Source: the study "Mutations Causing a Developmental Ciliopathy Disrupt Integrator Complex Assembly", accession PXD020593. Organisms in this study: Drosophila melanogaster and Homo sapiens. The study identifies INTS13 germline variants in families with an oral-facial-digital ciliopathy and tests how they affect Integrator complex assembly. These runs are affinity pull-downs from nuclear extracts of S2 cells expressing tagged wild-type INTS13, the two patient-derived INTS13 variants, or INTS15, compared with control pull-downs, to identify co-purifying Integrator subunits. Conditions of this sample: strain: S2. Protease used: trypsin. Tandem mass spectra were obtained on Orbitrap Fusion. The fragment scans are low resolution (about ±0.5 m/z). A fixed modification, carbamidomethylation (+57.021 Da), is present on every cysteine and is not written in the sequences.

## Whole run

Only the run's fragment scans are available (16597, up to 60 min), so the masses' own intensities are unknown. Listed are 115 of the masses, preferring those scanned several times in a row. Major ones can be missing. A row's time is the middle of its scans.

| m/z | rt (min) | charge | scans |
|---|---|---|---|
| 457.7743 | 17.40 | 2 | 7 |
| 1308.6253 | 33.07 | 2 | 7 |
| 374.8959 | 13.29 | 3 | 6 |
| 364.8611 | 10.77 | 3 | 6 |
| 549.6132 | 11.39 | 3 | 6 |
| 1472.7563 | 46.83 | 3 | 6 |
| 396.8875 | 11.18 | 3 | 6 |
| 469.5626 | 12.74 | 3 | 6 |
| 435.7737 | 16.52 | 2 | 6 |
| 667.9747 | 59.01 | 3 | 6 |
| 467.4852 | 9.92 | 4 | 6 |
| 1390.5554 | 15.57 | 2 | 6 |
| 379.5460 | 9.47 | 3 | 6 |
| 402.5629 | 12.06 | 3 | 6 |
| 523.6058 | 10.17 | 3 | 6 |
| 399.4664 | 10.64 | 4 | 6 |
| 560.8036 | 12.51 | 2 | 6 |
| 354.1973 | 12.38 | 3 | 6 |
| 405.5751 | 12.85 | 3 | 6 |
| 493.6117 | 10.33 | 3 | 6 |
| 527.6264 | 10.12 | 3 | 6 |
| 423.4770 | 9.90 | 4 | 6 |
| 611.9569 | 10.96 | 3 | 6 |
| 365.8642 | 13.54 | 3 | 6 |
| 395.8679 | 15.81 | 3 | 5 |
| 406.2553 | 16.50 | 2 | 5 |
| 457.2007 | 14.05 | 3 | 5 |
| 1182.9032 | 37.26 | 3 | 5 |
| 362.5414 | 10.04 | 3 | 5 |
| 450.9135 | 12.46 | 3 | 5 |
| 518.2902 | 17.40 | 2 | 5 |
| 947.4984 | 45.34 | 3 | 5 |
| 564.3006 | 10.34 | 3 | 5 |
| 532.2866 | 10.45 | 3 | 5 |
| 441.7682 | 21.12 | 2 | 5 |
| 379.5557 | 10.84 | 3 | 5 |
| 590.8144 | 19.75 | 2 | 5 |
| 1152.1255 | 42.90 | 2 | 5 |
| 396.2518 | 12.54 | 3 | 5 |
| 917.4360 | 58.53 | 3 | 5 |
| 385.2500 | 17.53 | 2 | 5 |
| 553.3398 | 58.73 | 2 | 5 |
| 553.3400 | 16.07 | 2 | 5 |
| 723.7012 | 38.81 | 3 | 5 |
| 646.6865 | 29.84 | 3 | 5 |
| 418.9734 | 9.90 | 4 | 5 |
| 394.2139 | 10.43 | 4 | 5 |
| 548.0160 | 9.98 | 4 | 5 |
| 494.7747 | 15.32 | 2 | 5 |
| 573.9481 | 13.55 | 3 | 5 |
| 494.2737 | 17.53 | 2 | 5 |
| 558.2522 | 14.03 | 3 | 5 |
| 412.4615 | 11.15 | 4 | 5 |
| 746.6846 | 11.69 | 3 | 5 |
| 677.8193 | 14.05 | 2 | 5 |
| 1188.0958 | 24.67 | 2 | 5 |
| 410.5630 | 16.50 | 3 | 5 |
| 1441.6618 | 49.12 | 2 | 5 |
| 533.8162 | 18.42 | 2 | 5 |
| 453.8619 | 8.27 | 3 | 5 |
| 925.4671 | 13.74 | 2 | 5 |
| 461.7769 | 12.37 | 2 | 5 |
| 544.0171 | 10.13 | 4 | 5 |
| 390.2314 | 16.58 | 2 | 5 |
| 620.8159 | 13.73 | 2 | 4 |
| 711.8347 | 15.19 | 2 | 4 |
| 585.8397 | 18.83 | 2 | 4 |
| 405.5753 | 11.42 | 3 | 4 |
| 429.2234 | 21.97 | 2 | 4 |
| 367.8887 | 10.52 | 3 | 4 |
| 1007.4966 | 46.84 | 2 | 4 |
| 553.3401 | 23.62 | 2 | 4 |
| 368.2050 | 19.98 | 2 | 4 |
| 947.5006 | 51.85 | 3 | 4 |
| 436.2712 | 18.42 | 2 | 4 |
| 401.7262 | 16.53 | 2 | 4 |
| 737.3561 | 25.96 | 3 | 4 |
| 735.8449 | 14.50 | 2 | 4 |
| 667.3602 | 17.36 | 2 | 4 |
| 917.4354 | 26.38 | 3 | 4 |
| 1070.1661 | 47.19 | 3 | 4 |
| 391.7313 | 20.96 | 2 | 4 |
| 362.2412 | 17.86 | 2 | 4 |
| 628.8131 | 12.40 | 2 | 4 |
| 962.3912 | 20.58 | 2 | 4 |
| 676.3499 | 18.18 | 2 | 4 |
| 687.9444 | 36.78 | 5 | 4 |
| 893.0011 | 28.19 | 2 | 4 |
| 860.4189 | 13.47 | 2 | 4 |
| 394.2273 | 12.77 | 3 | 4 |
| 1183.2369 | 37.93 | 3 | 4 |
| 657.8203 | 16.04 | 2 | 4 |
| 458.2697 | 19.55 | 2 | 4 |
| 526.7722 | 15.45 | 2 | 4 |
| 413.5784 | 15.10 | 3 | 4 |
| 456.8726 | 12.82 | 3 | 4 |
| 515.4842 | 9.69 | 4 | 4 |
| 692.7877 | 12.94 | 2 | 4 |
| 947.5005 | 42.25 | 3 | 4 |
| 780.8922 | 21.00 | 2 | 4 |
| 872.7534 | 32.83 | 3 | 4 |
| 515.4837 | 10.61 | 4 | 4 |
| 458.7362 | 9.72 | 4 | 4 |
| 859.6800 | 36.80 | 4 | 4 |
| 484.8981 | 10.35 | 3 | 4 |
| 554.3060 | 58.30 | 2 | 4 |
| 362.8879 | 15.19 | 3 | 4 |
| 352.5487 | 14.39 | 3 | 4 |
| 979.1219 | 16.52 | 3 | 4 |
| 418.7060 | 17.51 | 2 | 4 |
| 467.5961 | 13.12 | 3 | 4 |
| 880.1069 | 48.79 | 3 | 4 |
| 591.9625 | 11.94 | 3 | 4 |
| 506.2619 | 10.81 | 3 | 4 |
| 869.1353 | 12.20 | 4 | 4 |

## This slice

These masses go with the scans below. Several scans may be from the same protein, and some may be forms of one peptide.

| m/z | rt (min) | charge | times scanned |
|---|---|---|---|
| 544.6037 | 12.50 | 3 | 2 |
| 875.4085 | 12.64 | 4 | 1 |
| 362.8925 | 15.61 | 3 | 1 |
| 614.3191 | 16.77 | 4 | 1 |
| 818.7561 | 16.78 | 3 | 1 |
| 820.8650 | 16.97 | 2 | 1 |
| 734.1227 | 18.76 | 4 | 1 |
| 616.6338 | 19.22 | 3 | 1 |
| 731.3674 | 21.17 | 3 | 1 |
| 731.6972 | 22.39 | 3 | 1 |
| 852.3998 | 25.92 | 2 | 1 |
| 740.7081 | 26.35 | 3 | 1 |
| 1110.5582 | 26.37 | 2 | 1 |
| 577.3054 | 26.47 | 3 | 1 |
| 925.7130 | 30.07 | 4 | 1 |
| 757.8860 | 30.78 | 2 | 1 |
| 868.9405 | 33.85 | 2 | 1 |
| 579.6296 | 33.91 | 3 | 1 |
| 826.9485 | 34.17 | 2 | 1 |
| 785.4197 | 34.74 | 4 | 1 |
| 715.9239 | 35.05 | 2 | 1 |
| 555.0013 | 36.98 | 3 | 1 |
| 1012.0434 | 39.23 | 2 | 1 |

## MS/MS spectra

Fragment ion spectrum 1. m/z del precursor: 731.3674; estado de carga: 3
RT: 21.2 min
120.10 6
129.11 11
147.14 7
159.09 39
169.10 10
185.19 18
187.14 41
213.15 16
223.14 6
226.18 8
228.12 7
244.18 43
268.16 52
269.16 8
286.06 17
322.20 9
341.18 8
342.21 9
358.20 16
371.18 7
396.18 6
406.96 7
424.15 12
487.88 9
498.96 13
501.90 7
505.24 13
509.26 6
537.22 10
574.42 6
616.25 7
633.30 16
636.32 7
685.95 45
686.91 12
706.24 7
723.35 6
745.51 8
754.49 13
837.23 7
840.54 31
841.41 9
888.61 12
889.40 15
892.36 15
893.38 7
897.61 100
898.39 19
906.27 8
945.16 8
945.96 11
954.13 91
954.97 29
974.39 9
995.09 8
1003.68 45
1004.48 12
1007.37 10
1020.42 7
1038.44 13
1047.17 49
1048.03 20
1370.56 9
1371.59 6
Proposed peptide: VSVLNGDHPGPVQCVQFNPK
Estimated confidence: 99%
Next best: none close
Protein: WD repeat-containing protein 82 (Wdr82, Q9VLN1)
Ions assigned: 120.10 = Imm-F, 129.11 = y1-18, 147.14 = y1, 159.09 = a2, 169.10 = b2-18, 187.14 = b2, 226.18 = y2-18, 244.18 = y2, 268.16 = b3-18, 286.06 = b3, 341.18 = y3-17, 358.20 = y3, 371.18 = a4, 505.24 = y4, 537.22 = b11^2, 616.25 = y5-17, 633.30 = y5, 636.32 = y17^3, 685.95 = y12^2, 745.51 = y13-18^2, 754.49 = y13^2, 840.54 = y15^2, 888.61 = y16-18^2, 892.36 = y7, 893.38 = y7+i, 897.61 = y16^2, 945.16 = y17-18^2, 954.13 = y17^2, 1003.68 = y18^2, 1020.42 = y8, 1038.44 = y19-17^2 or y19-18^2, 1047.17 = y19^2, 1370.56 = y12, 1371.59 = y12+i

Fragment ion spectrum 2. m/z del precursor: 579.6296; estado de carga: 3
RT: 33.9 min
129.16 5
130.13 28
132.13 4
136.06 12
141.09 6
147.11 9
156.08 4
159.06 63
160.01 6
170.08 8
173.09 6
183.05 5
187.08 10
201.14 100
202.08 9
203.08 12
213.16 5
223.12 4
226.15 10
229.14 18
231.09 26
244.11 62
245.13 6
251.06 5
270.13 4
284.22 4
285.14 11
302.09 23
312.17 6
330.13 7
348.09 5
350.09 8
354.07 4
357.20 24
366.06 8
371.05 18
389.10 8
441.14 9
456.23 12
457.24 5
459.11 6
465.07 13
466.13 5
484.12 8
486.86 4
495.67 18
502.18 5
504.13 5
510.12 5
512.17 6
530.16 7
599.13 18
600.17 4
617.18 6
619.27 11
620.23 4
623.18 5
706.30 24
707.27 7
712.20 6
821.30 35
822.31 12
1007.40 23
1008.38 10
Proposed peptide: DITEASIWDSYVLPK
Estimated confidence: 99%
Next best: none close
Protein: Small ribosomal subunit protein eS26 (RpS26, P13008)
Ions assigned: 136.06 = Imm-Y, 147.11 = y1, 159.06 = Imm-W, 201.14 = a2, 226.15 = y2-18, 229.14 = b2 or y4^2, 244.11 = y2, 302.09 = a3, 312.17 = b3-18, 330.13 = b3, 357.20 = y3, 366.06 = b7^2, 441.14 = b4-18, 456.23 = y4, 459.11 = b4, 495.67 = y8-17^2 or y8-18^2, 502.18 = a5, 504.13 = y8^2, 512.17 = b5-18, 530.16 = b5, 599.13 = b6-18, 600.17 = b6-18+i, 617.18 = b6, 619.27 = y5, 620.23 = y5+i, 706.30 = y6, 707.27 = y6+i, 821.30 = y7, 822.31 = y7+i, 1007.40 = y8, 1008.38 = y8+i

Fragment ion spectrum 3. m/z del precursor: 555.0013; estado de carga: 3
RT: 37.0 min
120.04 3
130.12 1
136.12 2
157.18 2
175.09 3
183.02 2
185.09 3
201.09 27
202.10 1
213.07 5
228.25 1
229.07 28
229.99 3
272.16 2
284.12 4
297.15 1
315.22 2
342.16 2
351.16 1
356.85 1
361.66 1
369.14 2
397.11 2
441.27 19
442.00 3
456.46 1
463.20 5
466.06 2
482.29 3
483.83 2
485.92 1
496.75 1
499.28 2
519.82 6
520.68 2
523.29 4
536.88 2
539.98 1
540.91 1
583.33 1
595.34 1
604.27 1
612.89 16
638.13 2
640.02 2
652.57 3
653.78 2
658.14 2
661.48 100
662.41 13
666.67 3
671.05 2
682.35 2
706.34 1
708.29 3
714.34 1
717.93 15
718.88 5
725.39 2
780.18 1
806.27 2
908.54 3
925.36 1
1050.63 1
Proposed peptide: DLLPDALSLLLARPR
Estimated confidence: 99%
Next best: none close
Protein: Fanconi anemia group I protein homolog (Fanci, A1Z7L1)
Ions assigned: 175.09 = y1, 201.09 = a2, 229.07 = b2, 272.16 = y2, 342.16 = b3, 441.27 = y12^3, 463.20 = y8^2, 482.29 = y4-17, 519.82 = y9^2, 612.89 = y11^2, 661.48 = y12^2, 717.93 = y13^2, 725.39 = y6, 908.54 = y8-17

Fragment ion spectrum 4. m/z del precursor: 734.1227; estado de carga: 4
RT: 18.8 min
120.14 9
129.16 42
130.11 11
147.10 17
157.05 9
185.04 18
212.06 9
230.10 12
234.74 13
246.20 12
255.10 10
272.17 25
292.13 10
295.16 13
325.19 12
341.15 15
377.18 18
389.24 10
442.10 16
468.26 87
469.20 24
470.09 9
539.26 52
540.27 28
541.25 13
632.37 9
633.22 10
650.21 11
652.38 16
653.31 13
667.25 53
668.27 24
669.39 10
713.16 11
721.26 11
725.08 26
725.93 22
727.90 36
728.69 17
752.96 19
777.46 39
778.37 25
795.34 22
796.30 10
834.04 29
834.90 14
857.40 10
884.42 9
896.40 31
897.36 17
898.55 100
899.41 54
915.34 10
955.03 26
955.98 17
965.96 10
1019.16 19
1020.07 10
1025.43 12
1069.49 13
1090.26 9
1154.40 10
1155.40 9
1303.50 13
Proposed peptide: KYPQSEPETEHQVIEIQTQ[Deamidated]QAPVPR
Estimated confidence: 25%
Next best: KYPQSEPETEHQVIEIQ[Deamidated]TQQAPVPR [25%]; KYPQSEPETEHQVIEIQTQQAPVPR via the M+1 peak [25%]; KYPQSEPETEHQVIEIQTQQ[Deamidated]APVPR [20%]
Protein: Protein hu-li tai shao (hts, Q02645)
Ions assigned (top candidate): 157.05 = y1-18, 234.74 = y4^2, 255.10 = y2-17, 272.17 = y2, 292.13 = b2, 389.24 = b3, 468.26 = y4, 469.20 = y4+i, 539.26 = y5, 667.25 = y6, 668.27 = y6+i, 727.90 = b12^2, 777.46 = b13^2 or y20^3, 834.04 = b14^2, 898.55 = b15^2, 955.03 = b16^2, 1019.16 = b17^2, 1025.43 = y9, 1069.49 = b18^2

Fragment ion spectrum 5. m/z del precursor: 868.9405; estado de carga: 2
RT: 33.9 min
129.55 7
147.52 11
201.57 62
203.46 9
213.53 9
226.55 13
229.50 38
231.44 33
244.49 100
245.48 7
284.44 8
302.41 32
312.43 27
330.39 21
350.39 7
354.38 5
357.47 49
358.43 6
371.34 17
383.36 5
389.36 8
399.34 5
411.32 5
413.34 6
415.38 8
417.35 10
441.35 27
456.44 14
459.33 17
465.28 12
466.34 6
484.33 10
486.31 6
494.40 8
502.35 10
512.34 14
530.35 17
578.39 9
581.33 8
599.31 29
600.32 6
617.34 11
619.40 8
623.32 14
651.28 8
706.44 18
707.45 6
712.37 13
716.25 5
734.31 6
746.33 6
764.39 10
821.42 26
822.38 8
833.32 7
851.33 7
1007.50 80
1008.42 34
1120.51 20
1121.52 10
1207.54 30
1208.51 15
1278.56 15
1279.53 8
Same neutral mass as scan 2, in a different charge state and at about the same time. Shared peaks include scan 2's b6, y2, y3, y4, y5, y6, y7 and y8.
Proposed peptide: DITEASIWDSYVLPK
Estimated confidence: 99%
Next best: none close
Protein: Small ribosomal subunit protein eS26 (RpS26, P13008)
Ions assigned: 229.50 = b2, 244.49 = y2, 302.41 = a3, 312.43 = b3-18, 330.39 = b3, 357.47 = y3, 358.43 = y3+i, 411.32 = y7^2, 441.35 = b4-18, 456.44 = y4, 459.33 = b4, 502.35 = a5, 512.34 = b5-18, 530.35 = b5, 599.31 = b6-18, 600.32 = b6-18+i, 617.34 = b6, 619.40 = y5, 706.44 = y6, 707.45 = y6+i, 712.37 = b7-18, 821.42 = y7, 822.38 = y7+i, 1007.50 = y8, 1008.42 = y8+i, 1120.51 = y9, 1121.52 = y9+i, 1207.54 = y10, 1208.51 = y10+i, 1278.56 = y11, 1279.53 = y11+i

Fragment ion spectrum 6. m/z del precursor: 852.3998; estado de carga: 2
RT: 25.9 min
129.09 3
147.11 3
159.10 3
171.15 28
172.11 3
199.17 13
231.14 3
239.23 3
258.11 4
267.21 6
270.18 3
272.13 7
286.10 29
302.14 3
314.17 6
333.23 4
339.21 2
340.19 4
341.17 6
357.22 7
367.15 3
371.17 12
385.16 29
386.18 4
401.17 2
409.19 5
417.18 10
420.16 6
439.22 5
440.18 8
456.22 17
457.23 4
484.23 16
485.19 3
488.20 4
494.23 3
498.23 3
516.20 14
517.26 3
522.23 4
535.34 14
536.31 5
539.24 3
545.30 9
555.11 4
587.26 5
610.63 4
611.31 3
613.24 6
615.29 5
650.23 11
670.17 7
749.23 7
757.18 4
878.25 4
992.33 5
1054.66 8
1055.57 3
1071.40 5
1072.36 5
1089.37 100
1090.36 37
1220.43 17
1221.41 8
Proposed peptide: VVDGLMPNEVDDSWK
Estimated confidence: 99%
Next best: none close
Protein: Copia protein (GIP, P04146)
Ions assigned: 129.09 = y1-18, 147.11 = y1, 159.10 = Imm-W, 171.15 = a2, 199.17 = b2, 286.10 = a3, 314.17 = b3, 333.23 = y2, 371.17 = b4, 420.16 = y3, 440.18 = y7^2, 456.22 = a5, 484.23 = b5, 485.19 = b5+i, 535.34 = y4, 536.31 = y4+i, 545.30 = y9^2, 587.26 = a6, 615.29 = b6, 650.23 = y5, 749.23 = y6, 878.25 = y7, 992.33 = y8, 1054.66 = b10, 1055.57 = b10+i, 1071.40 = y9-18, 1089.37 = y9, 1090.36 = y9+i, 1220.43 = y10, 1221.41 = y10+i

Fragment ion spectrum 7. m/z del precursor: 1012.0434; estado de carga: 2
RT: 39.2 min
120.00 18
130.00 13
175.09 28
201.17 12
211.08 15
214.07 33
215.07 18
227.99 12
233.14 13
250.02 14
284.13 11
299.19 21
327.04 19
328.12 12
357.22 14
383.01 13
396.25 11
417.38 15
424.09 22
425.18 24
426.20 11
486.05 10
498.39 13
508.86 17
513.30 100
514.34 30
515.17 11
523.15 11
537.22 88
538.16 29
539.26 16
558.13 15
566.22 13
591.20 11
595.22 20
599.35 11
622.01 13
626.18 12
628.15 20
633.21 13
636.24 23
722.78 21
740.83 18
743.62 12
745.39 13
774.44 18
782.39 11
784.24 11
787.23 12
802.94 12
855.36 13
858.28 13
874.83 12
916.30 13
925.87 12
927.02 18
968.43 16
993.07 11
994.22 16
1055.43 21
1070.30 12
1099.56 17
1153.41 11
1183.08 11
Proposed peptide: [Gln->pyro-Glu]-QVVNLVCQMLQVDPLKR
Estimated confidence: 99%
Next best: none close
Protein: non-specific serine/threonine protein kinase (AMPKalpha, Q5U118)
Ions assigned: 175.09 = y1, 211.08 = b2, 424.09 = b4, 513.30 = y4, 514.34 = y4+i, 537.22 = b5, 538.16 = b5+i, 636.24 = b6, 855.36 = y7, 968.43 = y8, 1055.43 = b9, 1099.56 = y9

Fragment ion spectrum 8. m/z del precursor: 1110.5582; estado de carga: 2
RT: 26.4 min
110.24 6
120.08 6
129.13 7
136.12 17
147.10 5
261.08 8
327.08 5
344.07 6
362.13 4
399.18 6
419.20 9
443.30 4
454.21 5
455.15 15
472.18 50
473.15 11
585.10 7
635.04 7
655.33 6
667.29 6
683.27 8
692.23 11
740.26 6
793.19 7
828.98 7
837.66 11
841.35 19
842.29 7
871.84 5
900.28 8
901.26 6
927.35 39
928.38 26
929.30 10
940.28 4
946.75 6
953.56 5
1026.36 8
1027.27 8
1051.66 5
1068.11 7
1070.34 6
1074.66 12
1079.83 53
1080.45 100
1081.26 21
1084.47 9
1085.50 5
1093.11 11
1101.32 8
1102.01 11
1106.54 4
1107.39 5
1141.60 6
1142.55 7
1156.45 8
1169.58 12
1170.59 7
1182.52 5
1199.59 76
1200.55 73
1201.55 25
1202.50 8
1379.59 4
Proposed peptide: LVDAFHGTPLQTFTGYPNNK
Estimated confidence: 99%
Next best: none close
Protein: WD repeat-containing protein 82 (Wdr82, Q9VLN1)
Ions assigned: 120.08 = Imm-F, 129.13 = y1-18, 136.12 = Imm-Y, 147.10 = y1, 261.08 = y2, 399.18 = b4, 454.21 = y4-18, 455.15 = y4-17, 472.18 = y4, 473.15 = y4+i, 655.33 = a6, 683.27 = b6, 692.23 = y6, 740.26 = b7, 793.19 = y7, 837.66 = y15^2, 841.35 = b8, 842.29 = b8+i, 940.28 = y8, 1051.66 = b10, 1101.32 = precursor-18^2, 1169.58 = y10, 1170.59 = y10+i, 1379.59 = y12

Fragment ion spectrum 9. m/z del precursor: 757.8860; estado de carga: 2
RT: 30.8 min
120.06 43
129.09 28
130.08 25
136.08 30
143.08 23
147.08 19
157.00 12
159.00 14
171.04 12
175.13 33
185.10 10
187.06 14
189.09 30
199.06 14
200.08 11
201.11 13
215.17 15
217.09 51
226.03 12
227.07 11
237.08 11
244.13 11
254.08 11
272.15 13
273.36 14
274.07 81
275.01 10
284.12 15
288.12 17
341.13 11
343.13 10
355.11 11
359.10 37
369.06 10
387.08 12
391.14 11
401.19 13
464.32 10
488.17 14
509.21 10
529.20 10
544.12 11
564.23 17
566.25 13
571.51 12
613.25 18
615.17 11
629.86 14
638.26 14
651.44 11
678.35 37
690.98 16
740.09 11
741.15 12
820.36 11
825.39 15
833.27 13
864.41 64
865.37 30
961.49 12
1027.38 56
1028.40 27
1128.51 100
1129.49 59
Proposed peptide: SEGITYWNYLLR
Estimated confidence: 99%
Next best: none close
Protein: Fanconi anemia group I protein homolog (Fanci, A1Z7L1)
Ions assigned: 136.08 = Imm-Y, 157.00 = y1-18, 159.00 = Imm-W, 175.13 = y1, 189.09 = a2, 199.06 = b2-18, 217.09 = b2, 274.07 = b3, 288.12 = y2, 359.10 = a4, 369.06 = b4-18, 387.08 = b4, 401.19 = y3, 488.17 = b5, 564.23 = y4, 678.35 = y5, 864.41 = y6, 865.37 = y6+i, 1027.38 = y7, 1028.40 = y7+i, 1128.51 = y8, 1129.49 = y8+i

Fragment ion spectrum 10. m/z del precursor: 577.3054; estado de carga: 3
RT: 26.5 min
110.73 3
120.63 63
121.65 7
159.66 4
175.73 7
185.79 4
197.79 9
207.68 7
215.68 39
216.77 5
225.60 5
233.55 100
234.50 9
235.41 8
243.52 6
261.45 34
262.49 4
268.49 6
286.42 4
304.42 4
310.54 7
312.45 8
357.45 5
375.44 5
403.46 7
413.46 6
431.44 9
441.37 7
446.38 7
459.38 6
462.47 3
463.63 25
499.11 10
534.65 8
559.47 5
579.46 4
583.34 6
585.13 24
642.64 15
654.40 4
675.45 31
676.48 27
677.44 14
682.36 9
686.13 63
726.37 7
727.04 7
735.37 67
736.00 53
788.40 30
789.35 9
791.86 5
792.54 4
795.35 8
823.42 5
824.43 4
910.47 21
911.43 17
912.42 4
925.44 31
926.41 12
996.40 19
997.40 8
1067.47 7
Proposed peptide: unidentified

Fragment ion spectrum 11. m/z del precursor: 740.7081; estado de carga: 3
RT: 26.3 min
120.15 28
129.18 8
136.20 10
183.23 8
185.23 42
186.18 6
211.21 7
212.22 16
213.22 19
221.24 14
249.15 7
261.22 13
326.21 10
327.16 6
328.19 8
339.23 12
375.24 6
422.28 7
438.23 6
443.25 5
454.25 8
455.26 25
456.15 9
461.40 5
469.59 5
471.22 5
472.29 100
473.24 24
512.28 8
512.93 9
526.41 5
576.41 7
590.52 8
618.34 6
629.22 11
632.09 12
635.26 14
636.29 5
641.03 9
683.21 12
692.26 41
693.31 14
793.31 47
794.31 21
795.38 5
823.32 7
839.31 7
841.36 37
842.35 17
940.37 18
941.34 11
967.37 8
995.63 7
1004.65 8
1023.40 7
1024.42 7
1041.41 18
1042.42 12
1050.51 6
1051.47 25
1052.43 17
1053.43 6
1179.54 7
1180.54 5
The same neutral mass as scan 8, in a different charge state and at about the same time. Recurring here: scan 8's b6, b8, b10, y2, y4, y6, y7 and y8.
Proposed peptide: LVDAFHGTPLQTFTGYPNNK
Estimated confidence: 99%
Next best: none close
Protein: WD repeat-containing protein 82 (Wdr82, Q9VLN1)
Ions assigned: 120.15 = Imm-F, 136.20 = Imm-Y, 185.23 = a2, 213.22 = b2, 261.22 = y2, 328.19 = b3, 375.24 = y3, 454.25 = y4-18, 469.59 = b9^2, 472.29 = y4, 473.24 = y4+i, 526.41 = b10^2, 576.41 = y10-18^2, 590.52 = b11^2, 635.26 = y5, 636.29 = y5+i, 641.03 = b12^2, 683.21 = b6, 692.26 = y6, 693.31 = y6+i, 793.31 = y7, 794.31 = y7+i, 823.32 = b8-18, 841.36 = b8, 842.35 = b8+i, 940.37 = y8, 941.34 = y8+i, 1004.65 = y18^2, 1023.40 = y9-18, 1041.41 = y9, 1042.42 = y9+i, 1051.47 = b10, 1052.43 = b10+i, 1179.54 = b11, 1180.54 = b11+i

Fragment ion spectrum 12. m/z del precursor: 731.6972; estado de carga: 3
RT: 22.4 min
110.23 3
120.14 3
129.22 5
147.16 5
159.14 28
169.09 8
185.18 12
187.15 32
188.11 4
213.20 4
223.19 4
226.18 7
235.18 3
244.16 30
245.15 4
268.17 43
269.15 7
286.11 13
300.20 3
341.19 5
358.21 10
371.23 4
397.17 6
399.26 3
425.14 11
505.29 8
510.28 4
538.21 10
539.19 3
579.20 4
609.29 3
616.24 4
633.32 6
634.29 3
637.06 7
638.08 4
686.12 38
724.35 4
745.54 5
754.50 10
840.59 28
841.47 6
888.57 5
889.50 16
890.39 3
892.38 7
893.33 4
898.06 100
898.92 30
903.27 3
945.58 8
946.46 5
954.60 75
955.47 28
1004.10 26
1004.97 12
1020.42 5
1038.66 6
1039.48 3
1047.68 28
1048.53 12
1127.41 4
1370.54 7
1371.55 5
Against scan 1, the neutral mass is about 0.99 Da heavier. Shared peaks include that scan's y8, y12, y12^2, y13^2, y15^2, y16^2, y17^2 and y18^2.
Proposed peptide: VSVLN[Deamidated]GDHPGPVQCVQFNPK
Estimated confidence: 65%
Next best: another sequence or form [35%]
Protein: WD repeat-containing protein 82 (Wdr82, Q9VLN1), if the peptide is right
Ions assigned: 120.14 = Imm-F, 147.16 = y1, 159.14 = a2, 169.09 = b2-18, 187.15 = b2, 226.18 = y2-18, 244.16 = y2, 268.17 = b3-18, 286.11 = b3, 341.19 = y3-17, 358.21 = y3, 371.23 = a4, 399.26 = b4, 505.29 = y4, 538.21 = b11^2, 609.29 = y10^2, 616.24 = y5-17, 633.32 = y5, 686.12 = y12^2, 754.50 = y13^2, 840.59 = y15^2, 892.38 = y7, 893.33 = y7+i, 898.06 = y16^2, 945.58 = y17-18^2, 954.60 = y17^2, 1004.10 = y18^2, 1020.42 = y8, 1047.68 = y19^2, 1370.54 = y12, 1371.55 = y12+i

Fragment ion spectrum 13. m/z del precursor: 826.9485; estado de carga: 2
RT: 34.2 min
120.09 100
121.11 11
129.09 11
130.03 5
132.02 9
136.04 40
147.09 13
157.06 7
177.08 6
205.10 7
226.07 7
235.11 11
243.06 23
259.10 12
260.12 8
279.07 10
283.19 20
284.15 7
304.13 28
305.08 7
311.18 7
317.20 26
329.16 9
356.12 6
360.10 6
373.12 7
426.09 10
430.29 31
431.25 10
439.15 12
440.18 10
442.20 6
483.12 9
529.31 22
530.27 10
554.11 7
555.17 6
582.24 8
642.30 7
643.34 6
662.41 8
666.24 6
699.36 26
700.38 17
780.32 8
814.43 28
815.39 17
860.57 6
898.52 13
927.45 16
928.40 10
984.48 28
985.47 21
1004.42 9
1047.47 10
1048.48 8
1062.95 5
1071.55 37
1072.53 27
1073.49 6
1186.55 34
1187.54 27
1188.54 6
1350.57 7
Proposed peptide: VGFYDSGLDGIVLGIK
Estimated confidence: 99%
Next best: none close
Protein: RNA polymerase I subunit F (Polr1F, Q9VM72)
Ions assigned: 120.09 = Imm-F, 129.09 = a2 or y1-18, 136.04 = Imm-Y, 147.09 = y1, 157.06 = b2, 243.06 = y2-17, 260.12 = y2, 304.13 = b3, 317.20 = y3, 430.29 = y4, 431.25 = y4+i, 439.15 = a4, 529.31 = y5, 530.27 = y5+i, 554.11 = a5, 582.24 = b5, 642.30 = y6, 699.36 = y7, 814.43 = y8, 815.39 = y8+i, 927.45 = y9, 928.40 = y9+i, 984.48 = y10, 985.47 = y10+i, 1071.55 = y11, 1072.53 = y11+i, 1186.55 = y12, 1187.54 = y12+i

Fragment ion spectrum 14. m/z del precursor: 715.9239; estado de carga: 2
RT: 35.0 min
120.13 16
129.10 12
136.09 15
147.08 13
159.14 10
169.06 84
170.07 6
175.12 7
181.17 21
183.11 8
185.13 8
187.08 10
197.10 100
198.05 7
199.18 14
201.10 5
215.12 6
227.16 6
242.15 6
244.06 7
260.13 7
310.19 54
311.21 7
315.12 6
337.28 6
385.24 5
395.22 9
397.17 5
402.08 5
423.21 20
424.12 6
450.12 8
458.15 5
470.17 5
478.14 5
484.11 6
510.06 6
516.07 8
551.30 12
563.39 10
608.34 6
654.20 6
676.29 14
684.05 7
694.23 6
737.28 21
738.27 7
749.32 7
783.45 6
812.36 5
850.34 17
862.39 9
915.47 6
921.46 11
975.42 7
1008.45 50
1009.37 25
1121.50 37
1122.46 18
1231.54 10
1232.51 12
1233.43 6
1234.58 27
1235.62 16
Proposed peptide: PVIISALWQYIK
Estimated confidence: 99%
Next best: none close
Protein: Brahma-associated protein of 60 kDa (Bap60, Q9VYG2)
Ions assigned: 129.10 = y1-18, 136.09 = Imm-Y, 147.08 = y1, 159.14 = Imm-W, 169.06 = a2, 197.10 = b2, 242.15 = y2-18, 260.13 = y2, 310.19 = b3, 395.22 = a4, 423.21 = y3 or b4, 551.30 = y4, 563.39 = b6-18, 676.29 = b7-18, 694.23 = b7, 737.28 = y5, 738.27 = y5+i, 850.34 = y6, 862.39 = b8-18, 921.46 = y7, 1008.45 = y8, 1009.37 = y8+i, 1121.50 = y9, 1122.46 = y9+i, 1234.58 = y10, 1235.62 = y10+i

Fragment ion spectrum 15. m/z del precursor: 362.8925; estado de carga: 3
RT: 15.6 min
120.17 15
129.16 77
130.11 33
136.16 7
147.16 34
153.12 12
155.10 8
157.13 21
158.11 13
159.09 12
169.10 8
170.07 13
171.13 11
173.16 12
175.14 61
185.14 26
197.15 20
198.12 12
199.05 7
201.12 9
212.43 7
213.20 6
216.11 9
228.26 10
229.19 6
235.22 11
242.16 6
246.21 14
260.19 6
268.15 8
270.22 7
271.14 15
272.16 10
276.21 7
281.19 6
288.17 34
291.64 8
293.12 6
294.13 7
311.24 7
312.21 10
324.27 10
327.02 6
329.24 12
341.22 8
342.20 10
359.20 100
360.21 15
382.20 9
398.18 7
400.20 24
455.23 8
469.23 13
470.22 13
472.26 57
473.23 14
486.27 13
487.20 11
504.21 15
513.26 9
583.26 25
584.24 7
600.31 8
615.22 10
Proposed peptide: KSLASQLALR
Estimated confidence: 99%
Next best: none close
Protein: Copia protein (GIP, P04146)
Ions assigned: 157.13 = y1-18, 175.14 = y1, 216.11 = b2, 270.22 = y2-18, 271.14 = y2-17, 288.17 = y2, 311.24 = b3-18, 329.24 = b3, 341.22 = y3-18, 342.20 = y3-17, 359.20 = y3, 360.21 = y3+i, 382.20 = b4-18, 400.20 = b4 or b8^2, 455.23 = y4-17, 469.23 = b5-18, 472.26 = y4, 473.23 = y4+i, 600.31 = y5, 615.22 = b6

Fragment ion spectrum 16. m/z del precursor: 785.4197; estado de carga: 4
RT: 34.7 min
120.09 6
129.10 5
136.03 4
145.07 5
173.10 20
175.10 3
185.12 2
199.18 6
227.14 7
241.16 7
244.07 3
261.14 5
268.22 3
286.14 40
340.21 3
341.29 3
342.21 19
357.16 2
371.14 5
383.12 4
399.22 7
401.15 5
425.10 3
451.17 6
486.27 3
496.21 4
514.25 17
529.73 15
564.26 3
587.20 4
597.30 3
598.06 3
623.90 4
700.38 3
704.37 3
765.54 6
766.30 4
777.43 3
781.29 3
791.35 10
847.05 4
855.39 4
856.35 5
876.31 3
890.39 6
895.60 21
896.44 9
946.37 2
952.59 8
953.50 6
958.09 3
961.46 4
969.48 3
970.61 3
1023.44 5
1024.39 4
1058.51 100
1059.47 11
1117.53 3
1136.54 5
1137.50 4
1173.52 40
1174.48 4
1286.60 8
Proposed peptide: LKVDQEYFLVNPYGLLYHEITASALNK
Estimated confidence: 99%
Next best: none close
Protein: Protein hu-li tai shao (hts, Q02645)
Ions assigned: 120.09 = Imm-F, 129.10 = y1-18, 136.03 = Imm-Y, 261.14 = y2, 514.25 = y5-18, 704.37 = y7, 765.54 = y14^2, 876.31 = b7, 890.39 = b15^2, 895.60 = y16^2, 952.59 = y17^2, 1023.44 = b8, 1024.39 = b8+i, 1058.51 = y19^2, 1136.54 = b9, 1137.50 = b9+i

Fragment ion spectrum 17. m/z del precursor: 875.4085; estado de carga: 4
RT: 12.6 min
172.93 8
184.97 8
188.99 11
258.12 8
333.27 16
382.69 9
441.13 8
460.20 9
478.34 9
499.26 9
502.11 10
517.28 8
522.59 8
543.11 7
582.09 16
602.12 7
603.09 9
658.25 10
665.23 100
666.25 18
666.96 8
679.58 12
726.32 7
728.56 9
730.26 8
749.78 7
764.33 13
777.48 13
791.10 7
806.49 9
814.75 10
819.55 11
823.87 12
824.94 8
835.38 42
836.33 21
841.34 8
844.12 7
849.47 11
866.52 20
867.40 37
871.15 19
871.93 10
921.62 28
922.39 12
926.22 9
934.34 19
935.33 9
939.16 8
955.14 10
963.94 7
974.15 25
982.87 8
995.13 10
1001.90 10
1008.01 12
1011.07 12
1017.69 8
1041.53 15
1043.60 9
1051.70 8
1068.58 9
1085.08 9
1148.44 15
Proposed peptide: STSTTTGTAADGAESQSQHNSSSTAAQVAVPQHQR
Estimated confidence: 90%
Next best: none close
Protein: HECT-type E3 ubiquitin transferase (HUWE1, X2JF73)
Ions assigned: 188.99 = b2, 333.27 = y5^2, 382.69 = y6^2, 460.20 = b5-18, 665.23 = y5, 666.25 = y5+i, 764.33 = y6, 777.48 = b17^2, 835.38 = y7, 836.33 = y7+i, 841.34 = b18^2 or y16^2, 871.15 = precursor-18^4, 921.62 = y27^3, 934.34 = y8, 935.33 = y8+i, 1008.01 = y30^3 or y19-18^2, 1148.44 = b24^2

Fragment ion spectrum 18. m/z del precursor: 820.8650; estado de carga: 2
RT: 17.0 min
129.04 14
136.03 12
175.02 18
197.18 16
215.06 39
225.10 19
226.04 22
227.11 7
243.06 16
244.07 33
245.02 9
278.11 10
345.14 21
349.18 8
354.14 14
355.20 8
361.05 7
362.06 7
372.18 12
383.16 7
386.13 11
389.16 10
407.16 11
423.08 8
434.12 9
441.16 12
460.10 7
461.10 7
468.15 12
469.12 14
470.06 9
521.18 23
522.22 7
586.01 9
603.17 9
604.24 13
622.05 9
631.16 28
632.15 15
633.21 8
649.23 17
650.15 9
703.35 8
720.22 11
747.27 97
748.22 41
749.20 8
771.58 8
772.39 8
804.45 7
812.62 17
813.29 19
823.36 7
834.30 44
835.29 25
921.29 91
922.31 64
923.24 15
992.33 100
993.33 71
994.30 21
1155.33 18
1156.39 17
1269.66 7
Proposed peptide: ELENYASSPESCVR
Estimated confidence: 99%
Next best: none close
Protein: RNA polymerase I subunit F (Polr1F, Q9VM72)
Ions assigned: 136.03 = Imm-Y, 175.02 = y1, 215.06 = a2, 225.10 = b2-18, 226.04 = b2-17, 243.06 = b2, 354.14 = b3-18, 372.18 = b3, 434.12 = y3, 461.10 = y8^2, 468.15 = b4-18, 469.12 = b4-17, 521.18 = y4, 522.22 = y4+i, 631.16 = b5-18, 649.23 = b5, 703.35 = b6-17, 720.22 = b6, 747.27 = y6, 748.22 = y6+i, 834.30 = y7, 835.29 = y7+i, 921.29 = y8, 922.31 = y8+i, 992.33 = y9, 993.33 = y9+i, 1155.33 = y10, 1269.66 = y11

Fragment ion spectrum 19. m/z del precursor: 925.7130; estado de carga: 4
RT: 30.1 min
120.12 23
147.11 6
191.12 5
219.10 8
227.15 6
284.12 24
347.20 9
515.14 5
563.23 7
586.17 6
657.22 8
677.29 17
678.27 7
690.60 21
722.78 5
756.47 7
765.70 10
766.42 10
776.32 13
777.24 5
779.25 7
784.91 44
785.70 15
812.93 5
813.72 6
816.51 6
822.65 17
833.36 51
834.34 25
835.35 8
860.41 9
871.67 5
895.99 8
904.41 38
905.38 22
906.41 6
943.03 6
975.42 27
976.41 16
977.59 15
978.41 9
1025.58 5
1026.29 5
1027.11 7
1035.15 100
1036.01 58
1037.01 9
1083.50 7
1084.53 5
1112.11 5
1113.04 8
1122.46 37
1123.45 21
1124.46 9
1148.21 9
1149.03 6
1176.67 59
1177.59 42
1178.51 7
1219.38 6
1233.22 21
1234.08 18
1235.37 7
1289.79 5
Proposed peptide: SPNCQGLMHLSGRPIAAYDPEGLIFAAGVNSESIK
Estimated confidence: 99%
Next best: none close
Protein: WD repeat-containing protein 82 (Wdr82, Q9VLN1)
Ions assigned: 120.12 = Imm-F, 147.11 = y1, 347.20 = y3, 563.23 = y5, 677.29 = y6, 678.27 = y6+i, 690.60 = b19^3, 765.70 = b21^3, 776.32 = y7, 777.24 = y7+i, 784.91 = b22^3, 822.65 = b23^3, 833.36 = y8, 834.34 = y8+i, 860.41 = b16^2 or b24^3, 895.99 = b17^2, 904.41 = y9, 905.38 = y9+i, 975.42 = y10, 976.41 = y10+i, 1035.15 = b19^2, 1122.46 = y11, 1123.45 = y11+i, 1148.21 = b21^2, 1176.67 = b22^2, 1233.22 = b23^2, 1289.79 = b24^2

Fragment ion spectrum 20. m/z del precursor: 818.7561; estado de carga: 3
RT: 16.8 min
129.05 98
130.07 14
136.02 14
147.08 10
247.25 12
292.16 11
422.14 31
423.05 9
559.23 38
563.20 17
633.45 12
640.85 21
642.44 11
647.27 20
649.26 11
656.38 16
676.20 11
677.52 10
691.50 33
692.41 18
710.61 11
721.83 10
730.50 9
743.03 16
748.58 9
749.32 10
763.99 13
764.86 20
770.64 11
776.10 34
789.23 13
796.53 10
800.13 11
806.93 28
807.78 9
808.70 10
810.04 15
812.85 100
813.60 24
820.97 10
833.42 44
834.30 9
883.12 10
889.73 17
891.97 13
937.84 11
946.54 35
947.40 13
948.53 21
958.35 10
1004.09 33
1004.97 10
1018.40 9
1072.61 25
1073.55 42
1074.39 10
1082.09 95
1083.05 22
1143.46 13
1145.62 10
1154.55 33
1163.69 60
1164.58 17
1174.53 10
Proposed peptide: KYGVDLIHFTHANNTAIHSSTK
Estimated confidence: 99%
Next best: none close
Protein: WD repeat-containing protein 82 (Wdr82, Q9VLN1)
Ions assigned: 129.05 = y1-18, 136.02 = Imm-Y, 147.08 = y1, 292.16 = b2, 422.14 = y4, 423.05 = y4+i, 559.23 = y5, 563.20 = b5, 640.85 = y12^2, 647.27 = b11-18^2, 656.38 = b11^2, 676.20 = b6, 691.50 = y13^2, 749.32 = b13^2, 764.86 = y14^2, 776.10 = y21^3, 812.85 = precursor-18^3, 833.42 = y15^2, 883.12 = b16-18^2, 891.97 = b16^2, 946.54 = y17^2, 948.53 = b17^2, 958.35 = y9, 1004.09 = y18^2, 1072.61 = y10, 1073.55 = b9, 1074.39 = b9+i, 1082.09 = y20^2, 1143.46 = y11, 1145.62 = b21-18^2, 1154.55 = b21^2, 1163.69 = y21^2, 1174.53 = b10

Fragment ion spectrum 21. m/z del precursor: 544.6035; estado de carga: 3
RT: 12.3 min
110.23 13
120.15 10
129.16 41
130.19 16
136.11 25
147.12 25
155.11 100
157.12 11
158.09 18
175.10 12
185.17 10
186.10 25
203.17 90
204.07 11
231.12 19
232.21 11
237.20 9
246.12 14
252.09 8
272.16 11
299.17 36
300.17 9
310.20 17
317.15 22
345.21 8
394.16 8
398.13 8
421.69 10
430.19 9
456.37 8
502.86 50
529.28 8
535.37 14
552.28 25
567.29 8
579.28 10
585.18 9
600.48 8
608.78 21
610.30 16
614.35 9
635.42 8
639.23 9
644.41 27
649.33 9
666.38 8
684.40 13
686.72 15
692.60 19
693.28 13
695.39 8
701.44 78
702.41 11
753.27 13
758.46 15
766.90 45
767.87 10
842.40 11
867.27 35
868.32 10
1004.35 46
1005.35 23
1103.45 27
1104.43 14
Proposed peptide: VMNAIVHNNNNTYK
Estimated confidence: 99%
Next best: none close
Protein: Copia protein (GIP, P04146)
Ions assigned: 110.23 = Imm-H, 129.16 = y1-18, 136.11 = Imm-Y, 147.12 = y1, 203.17 = a2, 231.12 = b2, 310.20 = y2, 317.15 = a3, 345.21 = b3, 394.16 = y3-17, 398.13 = b4-18, 430.19 = y11^3, 502.86 = y8^2, 529.28 = b5, 552.28 = y9^2, 608.78 = y10^2, 610.30 = b6-18, 639.23 = y5, 644.41 = y11^2, 701.44 = y12^2, 753.27 = y6, 766.90 = y13^2, 867.27 = y7, 868.32 = y7+i, 1004.35 = y8, 1005.35 = y8+i, 1103.45 = y9, 1104.43 = y9+i

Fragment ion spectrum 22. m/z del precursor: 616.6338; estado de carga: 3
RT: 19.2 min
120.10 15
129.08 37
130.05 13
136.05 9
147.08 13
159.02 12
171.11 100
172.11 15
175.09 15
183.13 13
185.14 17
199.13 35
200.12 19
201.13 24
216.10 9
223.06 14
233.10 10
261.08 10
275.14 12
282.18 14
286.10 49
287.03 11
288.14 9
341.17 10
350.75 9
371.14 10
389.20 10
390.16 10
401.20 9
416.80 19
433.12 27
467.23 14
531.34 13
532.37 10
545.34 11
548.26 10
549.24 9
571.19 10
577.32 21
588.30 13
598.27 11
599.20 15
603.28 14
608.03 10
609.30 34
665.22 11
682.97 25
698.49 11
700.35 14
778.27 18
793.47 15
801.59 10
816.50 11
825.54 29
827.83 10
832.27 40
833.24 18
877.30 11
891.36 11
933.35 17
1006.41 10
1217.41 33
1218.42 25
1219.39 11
Compared with scan 6, this peptide measures about 144.09 Da heavier. Recurring here: scan 6's b2, b4 and y1.
Proposed peptide: VVDGLM[Oxidation]PNEVDDSWKK
Estimated confidence: 99%
Next best: none close
Protein: Copia protein (GIP, P04146)
Ions assigned: 129.08 = y1-18, 147.08 = y1, 159.02 = Imm-W, 171.11 = a2, 199.13 = b2, 275.14 = y2, 286.10 = a3, 371.14 = b4, 548.26 = y4, 603.28 = a6, 609.30 = y10^2, 682.97 = y11^2, 778.27 = y6, 825.54 = y14^2, 877.30 = y7, 1006.41 = y8, 1217.41 = y10, 1218.42 = y10+i

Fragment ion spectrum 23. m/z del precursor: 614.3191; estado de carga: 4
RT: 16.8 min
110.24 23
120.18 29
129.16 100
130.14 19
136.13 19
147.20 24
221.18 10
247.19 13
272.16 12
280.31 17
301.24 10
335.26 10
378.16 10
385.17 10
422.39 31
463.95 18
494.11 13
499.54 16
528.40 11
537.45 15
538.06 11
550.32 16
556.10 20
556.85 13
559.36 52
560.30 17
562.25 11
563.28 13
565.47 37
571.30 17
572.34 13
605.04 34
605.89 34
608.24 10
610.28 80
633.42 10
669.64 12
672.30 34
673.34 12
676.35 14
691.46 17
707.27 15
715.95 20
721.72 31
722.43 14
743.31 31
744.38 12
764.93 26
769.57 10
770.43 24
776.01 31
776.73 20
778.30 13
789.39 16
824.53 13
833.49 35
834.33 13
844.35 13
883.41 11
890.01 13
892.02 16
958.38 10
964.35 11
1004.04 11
Same neutral mass as scan 20, in a different charge state and at about the same time. Shared peaks include that scan's y1, y4, y5, y9, y13^2, y14^2, y15^2 and y18^2.
Proposed peptide: KYGVDLIHFTHANNTAIHSSTK
Estimated confidence: 99%
Next best: none close
Protein: WD repeat-containing protein 82 (Wdr82, Q9VLN1)
Ions assigned: 110.24 = Imm-H, 120.18 = Imm-F, 129.16 = y1-18, 136.13 = Imm-Y, 147.20 = y1, 280.31 = y5^2, 335.26 = y3, 422.39 = y4, 463.95 = b8^2, 559.36 = y5, 560.30 = y5+i, 563.28 = b5, 672.30 = y6, 673.34 = y6+i, 676.35 = b6, 691.46 = y13^2, 743.31 = y7, 744.38 = y7+i, 764.93 = y14^2, 789.39 = b7, 833.49 = y15^2, 844.35 = y8, 890.01 = y16^2, 892.02 = b16^2, 958.38 = y9, 1004.04 = y18^2

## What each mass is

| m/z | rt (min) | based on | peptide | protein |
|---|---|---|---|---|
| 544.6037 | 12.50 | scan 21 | VMNAIVHNNNNTYK | GIP |
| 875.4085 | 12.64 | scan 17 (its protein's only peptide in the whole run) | STSTTTGTAADGAESQSQHNSSSTAAQVAVPQHQR | HUWE1 (rests on one peptide) |
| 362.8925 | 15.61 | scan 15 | KSLASQLALR | GIP |
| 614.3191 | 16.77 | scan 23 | KYGVDLIHFTHANNTAIHSSTK | Wdr82 |
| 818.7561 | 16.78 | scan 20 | KYGVDLIHFTHANNTAIHSSTK | Wdr82 |
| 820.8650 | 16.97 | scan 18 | ELENYASSPESCVR | Polr1F |
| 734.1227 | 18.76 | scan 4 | KYPQSEPETEHQVIEIQTQ[Deamidated]QAPVPR (modification uncertain) | hts |
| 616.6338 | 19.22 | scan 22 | VVDGLM[Oxidation]PNEVDDSWKK | GIP |
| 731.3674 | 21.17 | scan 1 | VSVLNGDHPGPVQCVQFNPK | Wdr82 |
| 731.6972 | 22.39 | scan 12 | VSVLN[Deamidated]GDHPGPVQCVQFNPK (uncertain) | Wdr82, if the peptide is right |
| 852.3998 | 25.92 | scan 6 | VVDGLMPNEVDDSWK | GIP |
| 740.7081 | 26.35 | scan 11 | LVDAFHGTPLQTFTGYPNNK | Wdr82 |
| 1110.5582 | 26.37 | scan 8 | LVDAFHGTPLQTFTGYPNNK | Wdr82 |
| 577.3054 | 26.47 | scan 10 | not assigned | - |
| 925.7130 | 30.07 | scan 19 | SPNCQGLMHLSGRPIAAYDPEGLIFAAGVNSESIK | Wdr82 |
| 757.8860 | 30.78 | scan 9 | SEGITYWNYLLR | Fanci |
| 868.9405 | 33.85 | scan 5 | DITEASIWDSYVLPK | RpS26 |
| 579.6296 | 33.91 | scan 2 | DITEASIWDSYVLPK | RpS26 |
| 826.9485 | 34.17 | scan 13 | VGFYDSGLDGIVLGIK | Polr1F |
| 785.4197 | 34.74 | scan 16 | LKVDQEYFLVNPYGLLYHEITASALNK | hts |
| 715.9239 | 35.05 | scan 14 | PVIISALWQYIK | Bap60 |
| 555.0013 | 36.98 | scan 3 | DLLPDALSLLLARPR | Fanci |
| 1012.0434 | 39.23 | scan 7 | [Gln->pyro-Glu]-QVVNLVCQMLQVDPLKR | AMPKalpha |

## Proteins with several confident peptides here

- Scans 1, 8, 11, 19, 20 and 23: 4 peptides of WD repeat-containing protein 82 (Wdr82, Q9VLN1). These scans cover residues 65-86, 140-174, 222-241 and 276-295 of its 317 residues. Scan 12 may belong here too.
- Scans 3 and 9: 2 peptides of Fanconi anemia group I protein homolog (Fanci, A1Z7L1). These scans cover residues 36-47 and 123-137 of its 1481 residues.
- Scans 4 and 16: 2 peptides of Protein hu-li tai shao (hts, Q02645). These scans cover residues 147-173 and 626-650 of its 1156 residues.
- Scans 6, 15, 21 and 22: 4 peptides of Copia protein (GIP, P04146). These scans cover residues 35-50, 91-100 and 194-207 of its 1409 residues.
- Scans 13 and 18: 2 peptides of RNA polymerase I subunit F (Polr1F, Q9VM72). These scans cover residues 15-28 and 59-74 of its 253 residues.